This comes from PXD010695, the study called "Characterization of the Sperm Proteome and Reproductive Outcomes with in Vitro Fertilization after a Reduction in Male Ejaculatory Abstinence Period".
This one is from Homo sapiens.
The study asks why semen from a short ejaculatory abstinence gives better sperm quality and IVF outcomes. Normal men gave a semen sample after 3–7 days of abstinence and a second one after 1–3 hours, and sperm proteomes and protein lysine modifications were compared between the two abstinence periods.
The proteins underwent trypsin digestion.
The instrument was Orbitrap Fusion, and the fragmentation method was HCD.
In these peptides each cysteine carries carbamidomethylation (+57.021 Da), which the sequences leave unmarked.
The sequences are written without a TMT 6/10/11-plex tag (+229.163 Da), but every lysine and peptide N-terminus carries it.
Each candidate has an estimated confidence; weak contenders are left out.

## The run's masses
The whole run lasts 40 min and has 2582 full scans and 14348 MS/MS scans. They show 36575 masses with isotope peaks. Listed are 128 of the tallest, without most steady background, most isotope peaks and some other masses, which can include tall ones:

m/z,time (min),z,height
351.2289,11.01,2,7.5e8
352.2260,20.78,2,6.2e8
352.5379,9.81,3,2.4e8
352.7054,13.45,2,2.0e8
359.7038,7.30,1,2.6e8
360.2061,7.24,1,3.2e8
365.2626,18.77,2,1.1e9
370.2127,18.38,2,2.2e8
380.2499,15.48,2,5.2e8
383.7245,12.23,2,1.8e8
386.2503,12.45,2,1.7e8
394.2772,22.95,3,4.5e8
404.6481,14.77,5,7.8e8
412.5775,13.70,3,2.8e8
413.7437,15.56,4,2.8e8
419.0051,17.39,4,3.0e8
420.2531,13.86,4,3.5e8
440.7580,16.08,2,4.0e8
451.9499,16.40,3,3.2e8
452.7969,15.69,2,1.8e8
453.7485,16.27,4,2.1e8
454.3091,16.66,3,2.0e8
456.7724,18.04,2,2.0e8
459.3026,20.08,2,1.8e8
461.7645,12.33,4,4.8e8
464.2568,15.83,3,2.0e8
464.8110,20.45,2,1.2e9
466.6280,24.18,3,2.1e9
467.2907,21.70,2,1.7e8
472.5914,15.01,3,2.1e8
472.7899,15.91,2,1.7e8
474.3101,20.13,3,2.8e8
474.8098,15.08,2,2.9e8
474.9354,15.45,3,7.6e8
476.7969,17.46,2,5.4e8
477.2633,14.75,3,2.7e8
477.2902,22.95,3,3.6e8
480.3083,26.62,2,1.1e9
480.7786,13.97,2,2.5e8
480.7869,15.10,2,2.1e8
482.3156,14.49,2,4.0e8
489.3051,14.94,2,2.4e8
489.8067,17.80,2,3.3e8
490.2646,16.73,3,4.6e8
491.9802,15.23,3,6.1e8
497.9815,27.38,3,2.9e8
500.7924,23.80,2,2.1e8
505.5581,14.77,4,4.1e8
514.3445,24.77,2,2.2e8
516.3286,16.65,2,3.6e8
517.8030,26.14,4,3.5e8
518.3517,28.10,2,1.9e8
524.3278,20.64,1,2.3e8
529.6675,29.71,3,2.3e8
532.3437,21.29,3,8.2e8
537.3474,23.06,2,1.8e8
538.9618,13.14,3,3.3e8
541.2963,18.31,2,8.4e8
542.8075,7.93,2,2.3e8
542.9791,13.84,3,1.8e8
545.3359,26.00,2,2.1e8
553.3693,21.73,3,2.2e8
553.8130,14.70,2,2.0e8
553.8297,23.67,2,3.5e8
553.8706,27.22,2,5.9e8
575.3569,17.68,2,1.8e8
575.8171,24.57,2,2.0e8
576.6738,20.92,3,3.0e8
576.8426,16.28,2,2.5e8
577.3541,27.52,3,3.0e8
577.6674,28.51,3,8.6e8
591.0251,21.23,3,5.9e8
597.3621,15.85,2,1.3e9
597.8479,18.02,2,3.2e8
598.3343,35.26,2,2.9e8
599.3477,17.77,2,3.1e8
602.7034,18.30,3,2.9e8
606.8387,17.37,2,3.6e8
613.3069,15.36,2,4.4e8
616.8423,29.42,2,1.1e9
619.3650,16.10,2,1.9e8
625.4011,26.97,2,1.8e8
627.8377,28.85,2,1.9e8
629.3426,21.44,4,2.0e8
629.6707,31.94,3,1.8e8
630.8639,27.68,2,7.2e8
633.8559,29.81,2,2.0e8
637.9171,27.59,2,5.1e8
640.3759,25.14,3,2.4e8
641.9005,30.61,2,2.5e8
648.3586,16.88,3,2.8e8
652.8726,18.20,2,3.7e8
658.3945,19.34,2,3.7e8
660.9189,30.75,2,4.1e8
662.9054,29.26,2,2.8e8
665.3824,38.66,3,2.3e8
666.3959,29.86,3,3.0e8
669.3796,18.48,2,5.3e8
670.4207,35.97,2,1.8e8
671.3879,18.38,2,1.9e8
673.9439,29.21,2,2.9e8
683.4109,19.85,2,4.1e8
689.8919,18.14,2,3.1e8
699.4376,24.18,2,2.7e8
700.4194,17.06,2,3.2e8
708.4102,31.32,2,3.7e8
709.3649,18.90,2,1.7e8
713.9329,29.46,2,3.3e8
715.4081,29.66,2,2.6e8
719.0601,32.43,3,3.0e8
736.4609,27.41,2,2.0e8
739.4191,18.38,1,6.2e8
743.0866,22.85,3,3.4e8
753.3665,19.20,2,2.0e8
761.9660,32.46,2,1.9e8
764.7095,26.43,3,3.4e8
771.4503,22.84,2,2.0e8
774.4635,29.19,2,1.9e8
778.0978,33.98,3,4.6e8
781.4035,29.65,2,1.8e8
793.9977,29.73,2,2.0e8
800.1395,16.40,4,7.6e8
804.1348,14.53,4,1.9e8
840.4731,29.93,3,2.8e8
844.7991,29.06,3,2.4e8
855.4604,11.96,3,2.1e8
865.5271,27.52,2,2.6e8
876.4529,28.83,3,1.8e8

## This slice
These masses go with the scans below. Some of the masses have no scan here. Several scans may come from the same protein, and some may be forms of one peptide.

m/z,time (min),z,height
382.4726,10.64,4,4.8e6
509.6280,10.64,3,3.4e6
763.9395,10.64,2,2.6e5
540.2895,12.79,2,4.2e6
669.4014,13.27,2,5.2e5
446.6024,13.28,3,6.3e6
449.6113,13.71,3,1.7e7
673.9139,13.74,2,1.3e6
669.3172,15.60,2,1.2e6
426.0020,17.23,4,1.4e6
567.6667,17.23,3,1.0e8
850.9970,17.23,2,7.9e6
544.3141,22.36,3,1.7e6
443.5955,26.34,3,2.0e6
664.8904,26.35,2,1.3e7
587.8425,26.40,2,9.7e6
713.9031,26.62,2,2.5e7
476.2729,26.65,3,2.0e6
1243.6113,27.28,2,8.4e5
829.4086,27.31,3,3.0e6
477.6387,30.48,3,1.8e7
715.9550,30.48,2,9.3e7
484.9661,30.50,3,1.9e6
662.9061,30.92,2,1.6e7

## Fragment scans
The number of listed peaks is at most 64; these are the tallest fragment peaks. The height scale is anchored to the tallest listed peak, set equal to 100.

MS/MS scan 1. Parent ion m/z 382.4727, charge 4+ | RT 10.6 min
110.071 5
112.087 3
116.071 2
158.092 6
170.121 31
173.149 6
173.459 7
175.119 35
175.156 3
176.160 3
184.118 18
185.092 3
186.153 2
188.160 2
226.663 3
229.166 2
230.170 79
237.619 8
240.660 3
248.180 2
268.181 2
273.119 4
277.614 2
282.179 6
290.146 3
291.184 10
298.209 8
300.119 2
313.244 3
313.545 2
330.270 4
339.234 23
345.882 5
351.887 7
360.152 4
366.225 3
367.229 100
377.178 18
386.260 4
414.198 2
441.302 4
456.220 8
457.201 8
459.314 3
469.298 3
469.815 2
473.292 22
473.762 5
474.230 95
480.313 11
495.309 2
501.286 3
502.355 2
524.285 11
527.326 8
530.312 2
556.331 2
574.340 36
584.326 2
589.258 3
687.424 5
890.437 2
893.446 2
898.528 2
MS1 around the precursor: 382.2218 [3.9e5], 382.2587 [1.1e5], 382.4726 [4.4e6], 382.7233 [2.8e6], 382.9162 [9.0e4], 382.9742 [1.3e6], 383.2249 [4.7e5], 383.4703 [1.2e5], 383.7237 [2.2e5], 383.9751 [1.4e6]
Peptide call: HITKDPSDR
Assignment confidence: near certain
Fragment assignments: [(367.229, "b1+"), (474.230, "y4+"), (230.170, "whole tag"), (574.340, "TKD internal"), (175.119, "y1+"), (339.234, "a1+"), (473.292, "KD internal"), (184.118, "b1++"), (377.178, "y3+"), (524.285, "y7++"), (480.313, "b2+"), (291.184, "b3++"), (456.220, "y4-H2O+"), (237.619, "y4++"), (527.326, "b5++"), (457.201, "y4-NH3+"), (351.887, "b5+++"), (282.179, "b3-H2O++"), (158.092, "y1-NH3+"), (110.071, "immonium H"), (687.424, "ITKD internal"), (473.762, "y6++"), (273.119, "y2-NH3+"), (441.302, "TK-H2O internal"), (360.152, "y3-NH3+"), (185.092, "PS internal"), (459.314, "TK internal"), (589.258, "y5+"), (290.146, "y2+"), (112.087, "immonium R-NH3"), (240.660, "b2++"), (556.331, "TKD-H2O internal"), (300.119, "DPS internal"), (313.545, "b4+++"), (469.815, "b4++")]

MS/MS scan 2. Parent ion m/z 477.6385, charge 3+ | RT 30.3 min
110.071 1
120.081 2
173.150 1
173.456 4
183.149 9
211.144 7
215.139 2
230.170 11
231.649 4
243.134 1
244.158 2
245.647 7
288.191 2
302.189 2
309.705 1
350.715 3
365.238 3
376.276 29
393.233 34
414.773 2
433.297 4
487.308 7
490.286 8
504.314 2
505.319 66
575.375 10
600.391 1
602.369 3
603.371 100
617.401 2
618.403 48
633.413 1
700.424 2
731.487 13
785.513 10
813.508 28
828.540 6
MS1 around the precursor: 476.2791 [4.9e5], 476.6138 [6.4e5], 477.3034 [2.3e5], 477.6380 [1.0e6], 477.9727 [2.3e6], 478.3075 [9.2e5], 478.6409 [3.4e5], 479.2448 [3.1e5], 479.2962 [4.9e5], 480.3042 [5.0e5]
Peptide call: YPLPLIEK
Assignment confidence: near certain
Fragment assignments: [(603.371, "b3+"), (505.319, "y2+"), (618.403, "y3+"), (393.233, "b1+"), (376.276, "y1+"), (813.508, "b5+"), (731.487, "y4+"), (230.170, "whole tag"), (575.375, "a3+"), (785.513, "a5+"), (183.149, "PL-CO internal"), (490.286, "b2+"), (211.144, "PL internal"), (487.308, "y2-H2O+"), (828.540, "y5+"), (365.238, "a1+"), (244.158, "y2-H2O++"), (700.424, "b4+"), (215.139, "IE-CO internal"), (414.773, "y5++"), (243.134, "IE internal"), (600.391, "y3-H2O+"), (309.705, "y3++")]

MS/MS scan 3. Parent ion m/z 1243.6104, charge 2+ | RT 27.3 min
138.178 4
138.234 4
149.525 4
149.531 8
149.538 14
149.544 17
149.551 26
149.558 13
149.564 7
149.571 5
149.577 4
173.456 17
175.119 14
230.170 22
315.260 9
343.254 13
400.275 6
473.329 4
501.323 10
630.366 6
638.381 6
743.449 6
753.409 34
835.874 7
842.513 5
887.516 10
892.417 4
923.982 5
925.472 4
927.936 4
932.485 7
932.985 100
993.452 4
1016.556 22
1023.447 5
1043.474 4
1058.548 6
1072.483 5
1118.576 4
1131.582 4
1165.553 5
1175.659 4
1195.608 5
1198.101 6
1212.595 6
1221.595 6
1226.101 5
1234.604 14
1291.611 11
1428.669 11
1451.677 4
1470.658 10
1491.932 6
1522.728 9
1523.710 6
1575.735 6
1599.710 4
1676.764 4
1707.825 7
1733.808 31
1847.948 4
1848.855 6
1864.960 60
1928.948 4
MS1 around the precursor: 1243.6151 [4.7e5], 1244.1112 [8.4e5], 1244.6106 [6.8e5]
Peptide call: IGTHN[+0.9840]GTFHCDEALACALLR
Assignment confidence: near certain
Fragment assignments: [(753.409, "b5+"), (1733.808, "y15+"), (1016.556, "y9+"), (230.170, "whole tag"), (175.119, "y1+"), (1234.604, "precursor-H2O++"), (343.254, "b1+"), (1291.611, "y11+"), (1428.669, "y12+"), (1470.658, "b11+"), (887.516, "y8+"), (501.323, "b3+"), (315.260, "a1+"), (835.874, "b13++"), (1575.735, "y13+"), (1058.548, "b8+"), (400.275, "b2+"), (638.381, "b4+"), (1195.608, "b9+"), (1072.483, "y19++"), (1599.710, "b12+"), (473.329, "a3+"), (892.417, "b14++"), (927.936, "b15++"), (993.452, "y17++"), (1131.582, "y10+"), (1043.474, "b17++")]

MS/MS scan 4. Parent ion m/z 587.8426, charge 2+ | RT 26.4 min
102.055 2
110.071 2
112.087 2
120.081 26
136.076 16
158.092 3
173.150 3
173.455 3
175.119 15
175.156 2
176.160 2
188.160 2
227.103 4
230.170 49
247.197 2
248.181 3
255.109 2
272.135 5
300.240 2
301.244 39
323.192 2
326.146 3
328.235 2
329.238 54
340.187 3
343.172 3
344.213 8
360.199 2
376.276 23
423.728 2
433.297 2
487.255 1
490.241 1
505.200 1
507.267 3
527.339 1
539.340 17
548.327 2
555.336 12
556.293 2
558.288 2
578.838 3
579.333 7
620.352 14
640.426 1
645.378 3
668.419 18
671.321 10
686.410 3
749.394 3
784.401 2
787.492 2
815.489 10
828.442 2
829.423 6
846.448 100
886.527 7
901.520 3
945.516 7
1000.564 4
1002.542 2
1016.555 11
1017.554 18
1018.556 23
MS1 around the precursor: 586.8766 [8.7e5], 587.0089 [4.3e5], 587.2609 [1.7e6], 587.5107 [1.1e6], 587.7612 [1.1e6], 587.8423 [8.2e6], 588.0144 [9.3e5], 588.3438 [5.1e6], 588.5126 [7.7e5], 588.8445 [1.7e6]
Peptide call: VPELFANR
Assignment confidence: near certain
Fragment assignments: [(846.448, "y7+"), (329.238, "b1+"), (230.170, "whole tag"), (301.244, "a1+"), (120.081, "immonium F"), (668.419, "b4+"), (175.119, "y1+"), (620.352, "y5+"), (555.336, "b3+"), (815.489, "b5+"), (579.333, "precursor-NH3++"), (886.527, "b6+"), (829.423, "y7-NH3+"), (272.135, "y2-NH3+"), (227.103, "PE internal"), (1000.564, "b7+"), (340.187, "PEL internal"), (749.394, "y6+"), (507.267, "y4+"), (578.838, "precursor-H2O++"), (343.172, "y3-NH3+"), (158.092, "y1-NH3+"), (102.055, "immonium E"), (787.492, "a5+"), (112.087, "immonium R-NH3"), (360.199, "y3+"), (423.728, "y7++"), (828.442, "y7-H2O+"), (558.288, "PELFA internal"), (487.255, "PELF internal"), (490.241, "y4-NH3+"), (527.339, "a3+"), (640.426, "a4+")]

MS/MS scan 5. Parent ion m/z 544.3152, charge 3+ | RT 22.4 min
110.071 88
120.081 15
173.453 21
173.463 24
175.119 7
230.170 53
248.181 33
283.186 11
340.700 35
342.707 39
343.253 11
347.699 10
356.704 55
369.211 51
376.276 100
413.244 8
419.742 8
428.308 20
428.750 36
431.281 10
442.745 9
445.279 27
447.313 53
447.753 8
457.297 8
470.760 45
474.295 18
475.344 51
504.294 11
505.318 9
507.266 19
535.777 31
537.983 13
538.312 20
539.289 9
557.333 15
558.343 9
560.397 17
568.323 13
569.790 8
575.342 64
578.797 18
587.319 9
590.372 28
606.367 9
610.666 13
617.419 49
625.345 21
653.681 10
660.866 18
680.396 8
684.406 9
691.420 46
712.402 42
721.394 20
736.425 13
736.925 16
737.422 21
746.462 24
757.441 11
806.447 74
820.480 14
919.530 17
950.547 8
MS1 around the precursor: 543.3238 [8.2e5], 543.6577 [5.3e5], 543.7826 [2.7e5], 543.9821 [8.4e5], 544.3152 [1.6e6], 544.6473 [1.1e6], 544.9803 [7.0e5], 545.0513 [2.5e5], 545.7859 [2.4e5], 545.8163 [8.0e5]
Peptide call: LMTHLDTDVK
Assignment confidence: near certain
Fragment assignments: [(376.276, "y1+"), (110.071, "immonium H"), (806.447, "y5+"), (575.342, "b3+"), (356.704, "b4++"), (230.170, "whole tag"), (475.344, "y2+"), (691.420, "y4+"), (470.760, "b6++"), (712.402, "b4+"), (590.372, "y3+"), (538.312, "precursor-H2O+++"), (474.295, "b2+"), (578.797, "b8++"), (919.530, "y6+"), (557.333, "b3-H2O+"), (343.253, "b1+"), (347.699, "b4-H2O++"), (684.406, "a4+"), (569.790, "b8-H2O++"), (413.244, "b5++")]

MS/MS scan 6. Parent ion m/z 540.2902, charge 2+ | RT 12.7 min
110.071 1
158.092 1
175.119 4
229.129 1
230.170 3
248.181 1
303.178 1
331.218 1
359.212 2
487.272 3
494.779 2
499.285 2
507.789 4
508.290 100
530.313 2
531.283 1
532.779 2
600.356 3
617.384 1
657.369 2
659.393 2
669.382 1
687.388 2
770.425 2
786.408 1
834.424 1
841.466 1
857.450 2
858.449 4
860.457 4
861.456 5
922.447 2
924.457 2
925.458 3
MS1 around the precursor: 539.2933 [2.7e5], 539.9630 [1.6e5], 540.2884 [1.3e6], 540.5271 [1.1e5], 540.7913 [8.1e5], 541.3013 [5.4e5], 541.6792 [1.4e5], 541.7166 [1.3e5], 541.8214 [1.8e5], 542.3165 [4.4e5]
Peptide call: EGALSM[+15.9949]AR
Assignment confidence: very likely
Fragment assignments: [(508.290, "precursor-CH4SO++"), (175.119, "y1+"), (487.272, "b3+"), (600.356, "b4+"), (230.170, "whole tag"), (687.388, "b5+"), (657.369, "y7-CH4SO+"), (659.393, "a5+"), (359.212, "b1+"), (770.425, "b6-CH4SO+"), (531.283, "precursor-H2O++"), (229.129, "y2-NH3+"), (331.218, "a1+"), (158.092, "y1-NH3+"), (841.466, "b7-CH4SO+"), (669.382, "b5-H2O+"), (834.424, "b6+")]

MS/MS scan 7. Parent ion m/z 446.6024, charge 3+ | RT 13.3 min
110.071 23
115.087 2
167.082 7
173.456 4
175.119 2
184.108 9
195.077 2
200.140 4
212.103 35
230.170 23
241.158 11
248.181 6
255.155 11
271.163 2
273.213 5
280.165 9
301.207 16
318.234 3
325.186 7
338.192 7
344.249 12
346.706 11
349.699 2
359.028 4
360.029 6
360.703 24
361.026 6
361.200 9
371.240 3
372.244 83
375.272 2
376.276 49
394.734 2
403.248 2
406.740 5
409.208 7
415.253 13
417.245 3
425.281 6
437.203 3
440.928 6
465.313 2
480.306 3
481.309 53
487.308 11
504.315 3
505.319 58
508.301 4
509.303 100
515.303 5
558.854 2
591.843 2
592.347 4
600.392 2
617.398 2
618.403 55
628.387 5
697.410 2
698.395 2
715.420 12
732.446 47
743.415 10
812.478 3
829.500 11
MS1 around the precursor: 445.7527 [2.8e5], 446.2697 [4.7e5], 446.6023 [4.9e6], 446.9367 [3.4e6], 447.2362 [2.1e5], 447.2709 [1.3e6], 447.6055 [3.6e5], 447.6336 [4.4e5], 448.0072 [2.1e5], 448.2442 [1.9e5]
Peptide call: AAHPNLEK
Assignment confidence: near certain
Fragment assignments: [(509.303, "b3+"), (372.244, "b2+"), (505.319, "y2+"), (618.403, "y3+"), (481.309, "a3+"), (376.276, "y1+"), (732.446, "y4+"), (212.103, "PN internal"), (360.703, "b5++"), (230.170, "whole tag"), (110.071, "immonium H"), (301.207, "b1+"), (415.253, "y5++"), (344.249, "a2+"), (715.420, "y4-NH3+"), (255.155, "b3++"), (829.500, "y5+"), (487.308, "y2-H2O+"), (184.108, "PN-CO internal"), (325.186, "PNL internal"), (440.928, "precursor-NH3+++"), (406.740, "y5-NH3++"), (273.213, "a1+"), (812.478, "y5-NH3+"), (417.245, "b6++"), (600.392, "y3-H2O+")]

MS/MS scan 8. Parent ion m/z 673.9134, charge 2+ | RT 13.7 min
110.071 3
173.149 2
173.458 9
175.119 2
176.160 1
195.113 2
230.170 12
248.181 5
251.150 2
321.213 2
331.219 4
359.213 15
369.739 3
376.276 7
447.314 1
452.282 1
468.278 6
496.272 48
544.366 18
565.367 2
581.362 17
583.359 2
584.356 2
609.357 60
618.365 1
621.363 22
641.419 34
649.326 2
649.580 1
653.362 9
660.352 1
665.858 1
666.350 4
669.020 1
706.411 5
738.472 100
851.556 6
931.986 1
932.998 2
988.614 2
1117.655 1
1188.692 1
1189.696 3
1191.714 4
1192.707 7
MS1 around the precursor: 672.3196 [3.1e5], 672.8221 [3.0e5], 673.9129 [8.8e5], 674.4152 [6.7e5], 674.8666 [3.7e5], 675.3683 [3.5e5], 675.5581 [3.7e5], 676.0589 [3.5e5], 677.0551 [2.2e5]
Peptide call: EHLPPPAK
Assignment confidence: near certain
Fragment assignments: [(738.472, "y5+"), (609.357, "b3+"), (496.272, "b2+"), (641.419, "y4+"), (544.366, "y3+"), (581.362, "a3+"), (359.213, "b1+"), (230.170, "whole tag"), (376.276, "y1+"), (851.556, "y6+"), (468.278, "a2+"), (706.411, "b4+"), (331.219, "a1+"), (369.739, "y5++"), (110.071, "immonium H"), (988.614, "y7+"), (251.150, "HL internal"), (195.113, "PP internal"), (321.213, "y4++"), (447.314, "y2+")]

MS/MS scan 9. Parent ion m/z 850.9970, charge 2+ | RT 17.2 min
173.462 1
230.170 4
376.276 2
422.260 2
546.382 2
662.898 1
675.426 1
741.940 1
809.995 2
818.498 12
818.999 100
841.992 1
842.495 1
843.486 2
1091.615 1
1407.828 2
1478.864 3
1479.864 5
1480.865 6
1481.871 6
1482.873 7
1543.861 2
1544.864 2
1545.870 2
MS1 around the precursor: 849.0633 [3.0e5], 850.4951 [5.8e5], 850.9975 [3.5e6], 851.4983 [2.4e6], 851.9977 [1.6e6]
Peptide call: M[+15.9949]YKEEGLK
Assignment confidence: very likely
Fragment assignments: [(818.999, "precursor-CH4SO++"), (230.170, "whole tag"), (546.382, "y3+"), (376.276, "y1+"), (842.495, "precursor-NH3++"), (1091.615, "b5-CH4SO+"), (841.992, "precursor-H2O++"), (675.426, "y4+"), (662.898, "y7++")]

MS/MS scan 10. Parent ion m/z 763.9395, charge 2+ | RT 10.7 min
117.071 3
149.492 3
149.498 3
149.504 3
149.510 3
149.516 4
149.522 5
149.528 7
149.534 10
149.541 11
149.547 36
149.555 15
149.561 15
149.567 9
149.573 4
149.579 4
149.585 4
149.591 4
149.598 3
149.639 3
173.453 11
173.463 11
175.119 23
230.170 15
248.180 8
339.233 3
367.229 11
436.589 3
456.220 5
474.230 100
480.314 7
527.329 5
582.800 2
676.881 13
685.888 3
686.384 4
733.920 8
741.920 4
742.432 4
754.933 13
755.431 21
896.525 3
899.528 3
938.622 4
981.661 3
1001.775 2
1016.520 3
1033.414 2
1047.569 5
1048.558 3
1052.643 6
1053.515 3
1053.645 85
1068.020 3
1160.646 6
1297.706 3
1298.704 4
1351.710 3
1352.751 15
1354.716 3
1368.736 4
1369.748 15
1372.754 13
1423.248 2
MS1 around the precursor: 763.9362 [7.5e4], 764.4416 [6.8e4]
The same neutral mass as scan 1, in a different charge state and at about the same time. The peaks in common include that scan's b1+, b2+, b5++, y1+ and y4+.
Peptide call: HITKDPSDR
Assignment confidence: very likely
Fragment assignments: [(474.230, "y4+"), (1053.645, "b5+"), (175.119, "y1+"), (755.431, "precursor-NH3++"), (1352.751, "b8+"), (230.170, "whole tag"), (754.933, "precursor-H2O++"), (676.881, "b8++"), (367.229, "b1+"), (480.314, "b2+"), (1160.646, "y8+"), (527.329, "b5++"), (456.220, "y4-H2O+"), (1047.569, "y7+"), (938.622, "b4+"), (339.233, "a1+")]

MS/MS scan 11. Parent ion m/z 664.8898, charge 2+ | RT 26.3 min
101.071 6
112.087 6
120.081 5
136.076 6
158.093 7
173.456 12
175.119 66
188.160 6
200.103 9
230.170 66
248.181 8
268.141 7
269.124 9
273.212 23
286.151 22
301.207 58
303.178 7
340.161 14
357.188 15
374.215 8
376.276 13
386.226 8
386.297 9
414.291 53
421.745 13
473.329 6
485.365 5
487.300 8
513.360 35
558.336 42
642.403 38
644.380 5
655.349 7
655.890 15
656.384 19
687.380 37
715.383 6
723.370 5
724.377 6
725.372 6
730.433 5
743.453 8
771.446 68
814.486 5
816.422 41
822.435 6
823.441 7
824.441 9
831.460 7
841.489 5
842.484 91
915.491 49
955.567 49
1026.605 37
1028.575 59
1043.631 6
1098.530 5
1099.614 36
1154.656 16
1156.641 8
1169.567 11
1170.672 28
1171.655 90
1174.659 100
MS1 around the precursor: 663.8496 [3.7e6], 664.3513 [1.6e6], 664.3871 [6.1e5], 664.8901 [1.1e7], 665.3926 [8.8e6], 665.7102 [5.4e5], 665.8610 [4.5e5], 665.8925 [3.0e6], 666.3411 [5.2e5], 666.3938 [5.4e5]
Peptide call: ALVEEALAQR
Assignment confidence: near certain
Fragment assignments: [(842.484, "b6+"), (771.446, "b5+"), (175.119, "y1+"), (230.170, "whole tag"), (1028.575, "y9+"), (301.207, "b1+"), (414.291, "b2+"), (915.491, "y8+"), (955.567, "b7+"), (558.336, "y5+"), (816.422, "y7+"), (642.403, "b4+"), (687.380, "y6+"), (1026.605, "b8+"), (513.360, "b3+"), (273.212, "a1+"), (286.151, "y2-NH3+"), (656.384, "precursor-NH3++"), (1154.656, "b9+"), (357.188, "y3-NH3+"), (655.890, "precursor-H2O++"), (200.103, "AQ internal"), (386.297, "a2+"), (743.453, "a5+"), (487.300, "y4+"), (374.215, "y3+"), (303.178, "y2+"), (158.093, "y1-NH3+"), (112.087, "immonium R-NH3"), (101.071, "immonium Q"), (814.486, "a6+"), (485.365, "a3+")]

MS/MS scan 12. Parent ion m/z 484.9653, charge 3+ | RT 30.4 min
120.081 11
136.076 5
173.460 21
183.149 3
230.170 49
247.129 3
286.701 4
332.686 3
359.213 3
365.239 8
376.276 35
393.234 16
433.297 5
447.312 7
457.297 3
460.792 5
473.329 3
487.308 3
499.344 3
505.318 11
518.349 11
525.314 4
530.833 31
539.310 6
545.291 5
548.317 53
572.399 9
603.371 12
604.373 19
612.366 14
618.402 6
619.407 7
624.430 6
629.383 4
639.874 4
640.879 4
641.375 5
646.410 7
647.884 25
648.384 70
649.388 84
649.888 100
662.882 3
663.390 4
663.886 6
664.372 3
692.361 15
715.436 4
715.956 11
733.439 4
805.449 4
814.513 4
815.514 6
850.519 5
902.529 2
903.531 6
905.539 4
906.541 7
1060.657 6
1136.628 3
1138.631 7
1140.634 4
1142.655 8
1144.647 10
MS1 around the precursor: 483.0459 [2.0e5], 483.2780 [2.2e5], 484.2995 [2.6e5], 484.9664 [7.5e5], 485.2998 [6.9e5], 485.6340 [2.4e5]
Peptide call: not identified

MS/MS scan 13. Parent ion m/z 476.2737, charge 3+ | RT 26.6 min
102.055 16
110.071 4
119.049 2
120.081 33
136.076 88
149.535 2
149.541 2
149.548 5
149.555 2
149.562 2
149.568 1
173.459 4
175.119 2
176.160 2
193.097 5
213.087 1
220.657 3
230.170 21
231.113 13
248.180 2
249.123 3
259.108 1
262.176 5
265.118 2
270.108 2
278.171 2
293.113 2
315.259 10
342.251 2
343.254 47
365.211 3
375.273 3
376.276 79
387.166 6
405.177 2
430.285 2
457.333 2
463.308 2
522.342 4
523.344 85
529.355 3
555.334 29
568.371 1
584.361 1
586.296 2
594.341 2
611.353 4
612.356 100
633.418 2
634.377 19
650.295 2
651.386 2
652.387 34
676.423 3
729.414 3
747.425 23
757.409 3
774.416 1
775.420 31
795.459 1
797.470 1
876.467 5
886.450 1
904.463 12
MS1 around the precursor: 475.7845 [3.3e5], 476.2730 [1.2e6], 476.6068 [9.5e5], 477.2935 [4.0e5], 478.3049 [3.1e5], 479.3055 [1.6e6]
Peptide call: LPDGYEFK
Assignment confidence: very likely
Fragment assignments: [(612.356, "b4+"), (136.076, "immonium Y"), (523.344, "y2+"), (376.276, "y1+"), (343.254, "b1+"), (652.387, "y3+"), (120.081, "immonium F"), (775.420, "b5+"), (555.334, "b3+"), (747.425, "a5+"), (230.170, "whole tag"), (634.377, "y3-H2O+"), (102.055, "immonium E"), (904.463, "b6+"), (315.259, "a1+"), (262.176, "y2++"), (876.467, "a6+"), (757.409, "b5-H2O+"), (270.108, "PDG internal"), (293.113, "YE internal"), (594.341, "b4-H2O+"), (265.118, "YE-CO internal"), (584.361, "a4+"), (886.450, "b6-H2O+"), (213.087, "PD internal")]

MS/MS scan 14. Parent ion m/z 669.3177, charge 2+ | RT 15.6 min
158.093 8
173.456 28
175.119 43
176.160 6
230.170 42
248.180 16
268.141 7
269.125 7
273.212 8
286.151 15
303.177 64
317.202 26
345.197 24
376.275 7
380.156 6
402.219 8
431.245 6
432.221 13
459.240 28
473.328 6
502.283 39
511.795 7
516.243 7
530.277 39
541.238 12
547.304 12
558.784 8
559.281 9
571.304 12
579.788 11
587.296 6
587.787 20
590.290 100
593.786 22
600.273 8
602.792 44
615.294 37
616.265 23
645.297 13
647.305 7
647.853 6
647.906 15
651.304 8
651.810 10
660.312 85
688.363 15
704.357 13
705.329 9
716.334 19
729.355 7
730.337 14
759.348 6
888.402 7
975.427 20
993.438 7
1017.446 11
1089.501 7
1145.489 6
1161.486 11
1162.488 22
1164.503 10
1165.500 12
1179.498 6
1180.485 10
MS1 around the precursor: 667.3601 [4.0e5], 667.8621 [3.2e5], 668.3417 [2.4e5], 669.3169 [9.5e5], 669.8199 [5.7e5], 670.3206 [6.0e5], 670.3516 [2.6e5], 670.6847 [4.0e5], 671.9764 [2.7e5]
Peptide call: DGGAW[+31.9898]GTEQR
Assignment confidence: very likely
Fragment assignments: [(590.290, "y5+"), (660.312, "precursor-H2O++"), (303.177, "y2+"), (175.119, "y1+"), (230.170, "whole tag"), (530.277, "b4+"), (502.283, "a4+"), (459.240, "b3+"), (317.202, "a1+"), (345.197, "b1+"), (975.427, "y9-H2O+"), (286.151, "y2-NH3+"), (730.337, "b5-H2O+"), (432.221, "y3+"), (1017.446, "b8-H2O+"), (158.093, "y1-NH3+"), (402.219, "b2+"), (888.402, "b7-H2O+"), (516.243, "y4-NH3+"), (993.438, "y9+"), (431.245, "a3+")]

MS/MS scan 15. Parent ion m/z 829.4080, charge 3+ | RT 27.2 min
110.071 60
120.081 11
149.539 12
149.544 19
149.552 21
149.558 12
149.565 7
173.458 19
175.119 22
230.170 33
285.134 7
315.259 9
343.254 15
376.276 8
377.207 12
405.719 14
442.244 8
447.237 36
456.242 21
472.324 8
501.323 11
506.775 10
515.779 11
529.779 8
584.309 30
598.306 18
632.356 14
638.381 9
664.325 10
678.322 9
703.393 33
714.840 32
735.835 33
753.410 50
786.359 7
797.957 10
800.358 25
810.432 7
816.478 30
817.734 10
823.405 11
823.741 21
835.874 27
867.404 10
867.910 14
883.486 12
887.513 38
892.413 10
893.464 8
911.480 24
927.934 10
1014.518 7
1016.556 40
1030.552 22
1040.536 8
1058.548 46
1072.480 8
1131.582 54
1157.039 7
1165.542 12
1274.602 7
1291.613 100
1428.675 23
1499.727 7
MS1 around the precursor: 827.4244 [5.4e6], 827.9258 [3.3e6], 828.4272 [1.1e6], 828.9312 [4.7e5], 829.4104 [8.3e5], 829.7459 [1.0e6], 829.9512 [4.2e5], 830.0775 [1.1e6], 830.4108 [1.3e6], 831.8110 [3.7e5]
Same neutral mass as scan 3, at another charge and at about the same time. Shared peaks include that scan's b15++, y1+, y8+, y9+, y10+, y11+, y12+ and y19++.
Peptide call: IGTHN[+0.9840]GTFHCDEALACALLR
Assignment confidence: near certain
Fragment assignments: [(1291.613, "y11+"), (110.071, "immonium H"), (1131.582, "y10+"), (753.410, "b5+"), (1058.548, "b8+"), (1016.556, "y9+"), (887.513, "y8+"), (447.237, "b7-H2O++"), (703.393, "y6+"), (735.835, "b11++"), (230.170, "whole tag"), (714.840, "y12++"), (816.478, "y7+"), (835.874, "b13++"), (800.358, "b12++"), (911.480, "b7+"), (1428.675, "y12+"), (1030.552, "a8+"), (175.119, "y1+"), (456.242, "b7++"), (823.741, "precursor-NH3+++"), (598.306, "b9++"), (343.254, "b1+"), (867.910, "y15++ isotope"), (632.356, "y5+"), (405.719, "b6++"), (377.207, "b5++"), (883.486, "a7+"), (501.323, "b3+"), (823.405, "precursor-H2O+++"), (120.081, "immonium F"), (892.413, "b14++"), (867.404, "y15++"), (927.934, "b15++"), (678.322, "b10++"), (315.259, "a1+"), (638.381, "b4+"), (893.464, "b7-H2O+"), (472.324, "y4+"), (1040.536, "b8-H2O+"), (1072.480, "y19++"), (529.779, "b8++"), (285.134, "FH internal"), (810.432, "b6+")]

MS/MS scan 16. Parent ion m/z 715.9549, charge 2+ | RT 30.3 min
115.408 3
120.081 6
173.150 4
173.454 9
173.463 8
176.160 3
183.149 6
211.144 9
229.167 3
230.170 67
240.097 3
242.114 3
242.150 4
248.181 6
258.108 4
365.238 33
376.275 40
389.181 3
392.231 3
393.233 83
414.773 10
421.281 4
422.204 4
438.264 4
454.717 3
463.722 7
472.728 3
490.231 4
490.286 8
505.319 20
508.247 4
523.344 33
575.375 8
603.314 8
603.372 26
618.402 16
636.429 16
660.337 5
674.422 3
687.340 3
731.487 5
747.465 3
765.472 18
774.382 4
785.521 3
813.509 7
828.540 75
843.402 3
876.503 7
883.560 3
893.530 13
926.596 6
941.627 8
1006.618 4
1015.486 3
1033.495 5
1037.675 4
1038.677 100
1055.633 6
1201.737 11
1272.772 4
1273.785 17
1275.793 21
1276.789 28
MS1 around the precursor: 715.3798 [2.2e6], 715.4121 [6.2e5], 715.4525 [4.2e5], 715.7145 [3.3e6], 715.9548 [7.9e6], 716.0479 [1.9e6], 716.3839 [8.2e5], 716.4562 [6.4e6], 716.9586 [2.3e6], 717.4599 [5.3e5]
The same neutral mass as scan 2, at another charge and at about the same time. The peaks in common include that scan's b3+, b5+, y1+, y2+, y3+, y4+, y5+ and y5++.
Peptide call: YPLPLIEK
Assignment confidence: near certain
Fragment assignments: [(1038.677, "y7+"), (393.233, "b1+"), (828.540, "y5+"), (230.170, "whole tag"), (376.275, "y1+"), (365.238, "a1+"), (603.372, "b3+"), (505.319, "y2+"), (618.402, "y3+"), (414.773, "y5++"), (211.144, "PL internal"), (575.375, "a3+"), (490.286, "b2+"), (941.627, "y6+"), (813.509, "b5+"), (926.596, "b6+"), (183.149, "PL-CO internal"), (1055.633, "b7+"), (731.487, "y4+"), (421.281, "PLPL internal")]

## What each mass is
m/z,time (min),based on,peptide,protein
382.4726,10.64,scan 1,HITKDPSDR,CYB5R2
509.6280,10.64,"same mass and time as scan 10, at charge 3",HITKDPSDR,CYB5R2
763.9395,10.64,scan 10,HITKDPSDR,CYB5R2
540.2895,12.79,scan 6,EGALSM[+15.9949]AR,MYG1
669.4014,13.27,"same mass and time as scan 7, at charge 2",AAHPNLEK,CYB5R2
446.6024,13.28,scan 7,AAHPNLEK,CYB5R2
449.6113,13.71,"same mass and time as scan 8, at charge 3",EHLPPPAK,CYB5R2
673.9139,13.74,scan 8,EHLPPPAK,CYB5R2
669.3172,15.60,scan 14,DGGAW[+31.9898]GTEQR,LGALS1
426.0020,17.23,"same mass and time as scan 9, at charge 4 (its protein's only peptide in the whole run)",M[+15.9949]YKEEGLK,SLC25A3 (rests on one peptide)
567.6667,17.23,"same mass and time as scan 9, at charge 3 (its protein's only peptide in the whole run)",M[+15.9949]YKEEGLK,SLC25A3 (rests on one peptide)
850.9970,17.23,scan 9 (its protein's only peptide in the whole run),M[+15.9949]YKEEGLK,SLC25A3 (rests on one peptide)
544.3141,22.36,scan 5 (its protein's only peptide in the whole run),LMTHLDTDVK,RIC8A (rests on one peptide)
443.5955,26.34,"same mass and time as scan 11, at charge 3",ALVEEALAQR,MYG1
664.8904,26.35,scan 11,ALVEEALAQR,MYG1
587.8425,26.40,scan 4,VPELFANR,RCC1
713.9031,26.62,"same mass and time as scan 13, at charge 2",LPDGYEFK,LGALS1
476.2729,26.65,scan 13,LPDGYEFK,LGALS1
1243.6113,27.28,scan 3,IGTHN[+0.9840]GTFHCDEALACALLR,MYG1
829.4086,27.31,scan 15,IGTHN[+0.9840]GTFHCDEALACALLR,MYG1
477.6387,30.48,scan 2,YPLPLIEK,CYB5R2
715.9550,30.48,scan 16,YPLPLIEK,CYB5R2
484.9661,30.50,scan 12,unassigned,-
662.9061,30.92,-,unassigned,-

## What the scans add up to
- Scans 1, 2, 7, 8, 10 and 16: 4 peptides of NADH-cytochrome b5 reductase 2 (CYB5R2, Q6BCY4). These scans cover residues 18-25, 168-176, 235-242 and 258-265 of its 276 residues.
- Scans 3, 6, 11 and 15: 3 peptides of MYG1 exonuclease (MYG1, Q9HB07). These scans cover residues 47-66, 244-253 and 356-363 of its 376 residues.
- Scans 13 and 14: 2 peptides of Galectin-1 (LGALS1, P09382). These scans cover residues 65-74 and 101-108 of its 135 residues.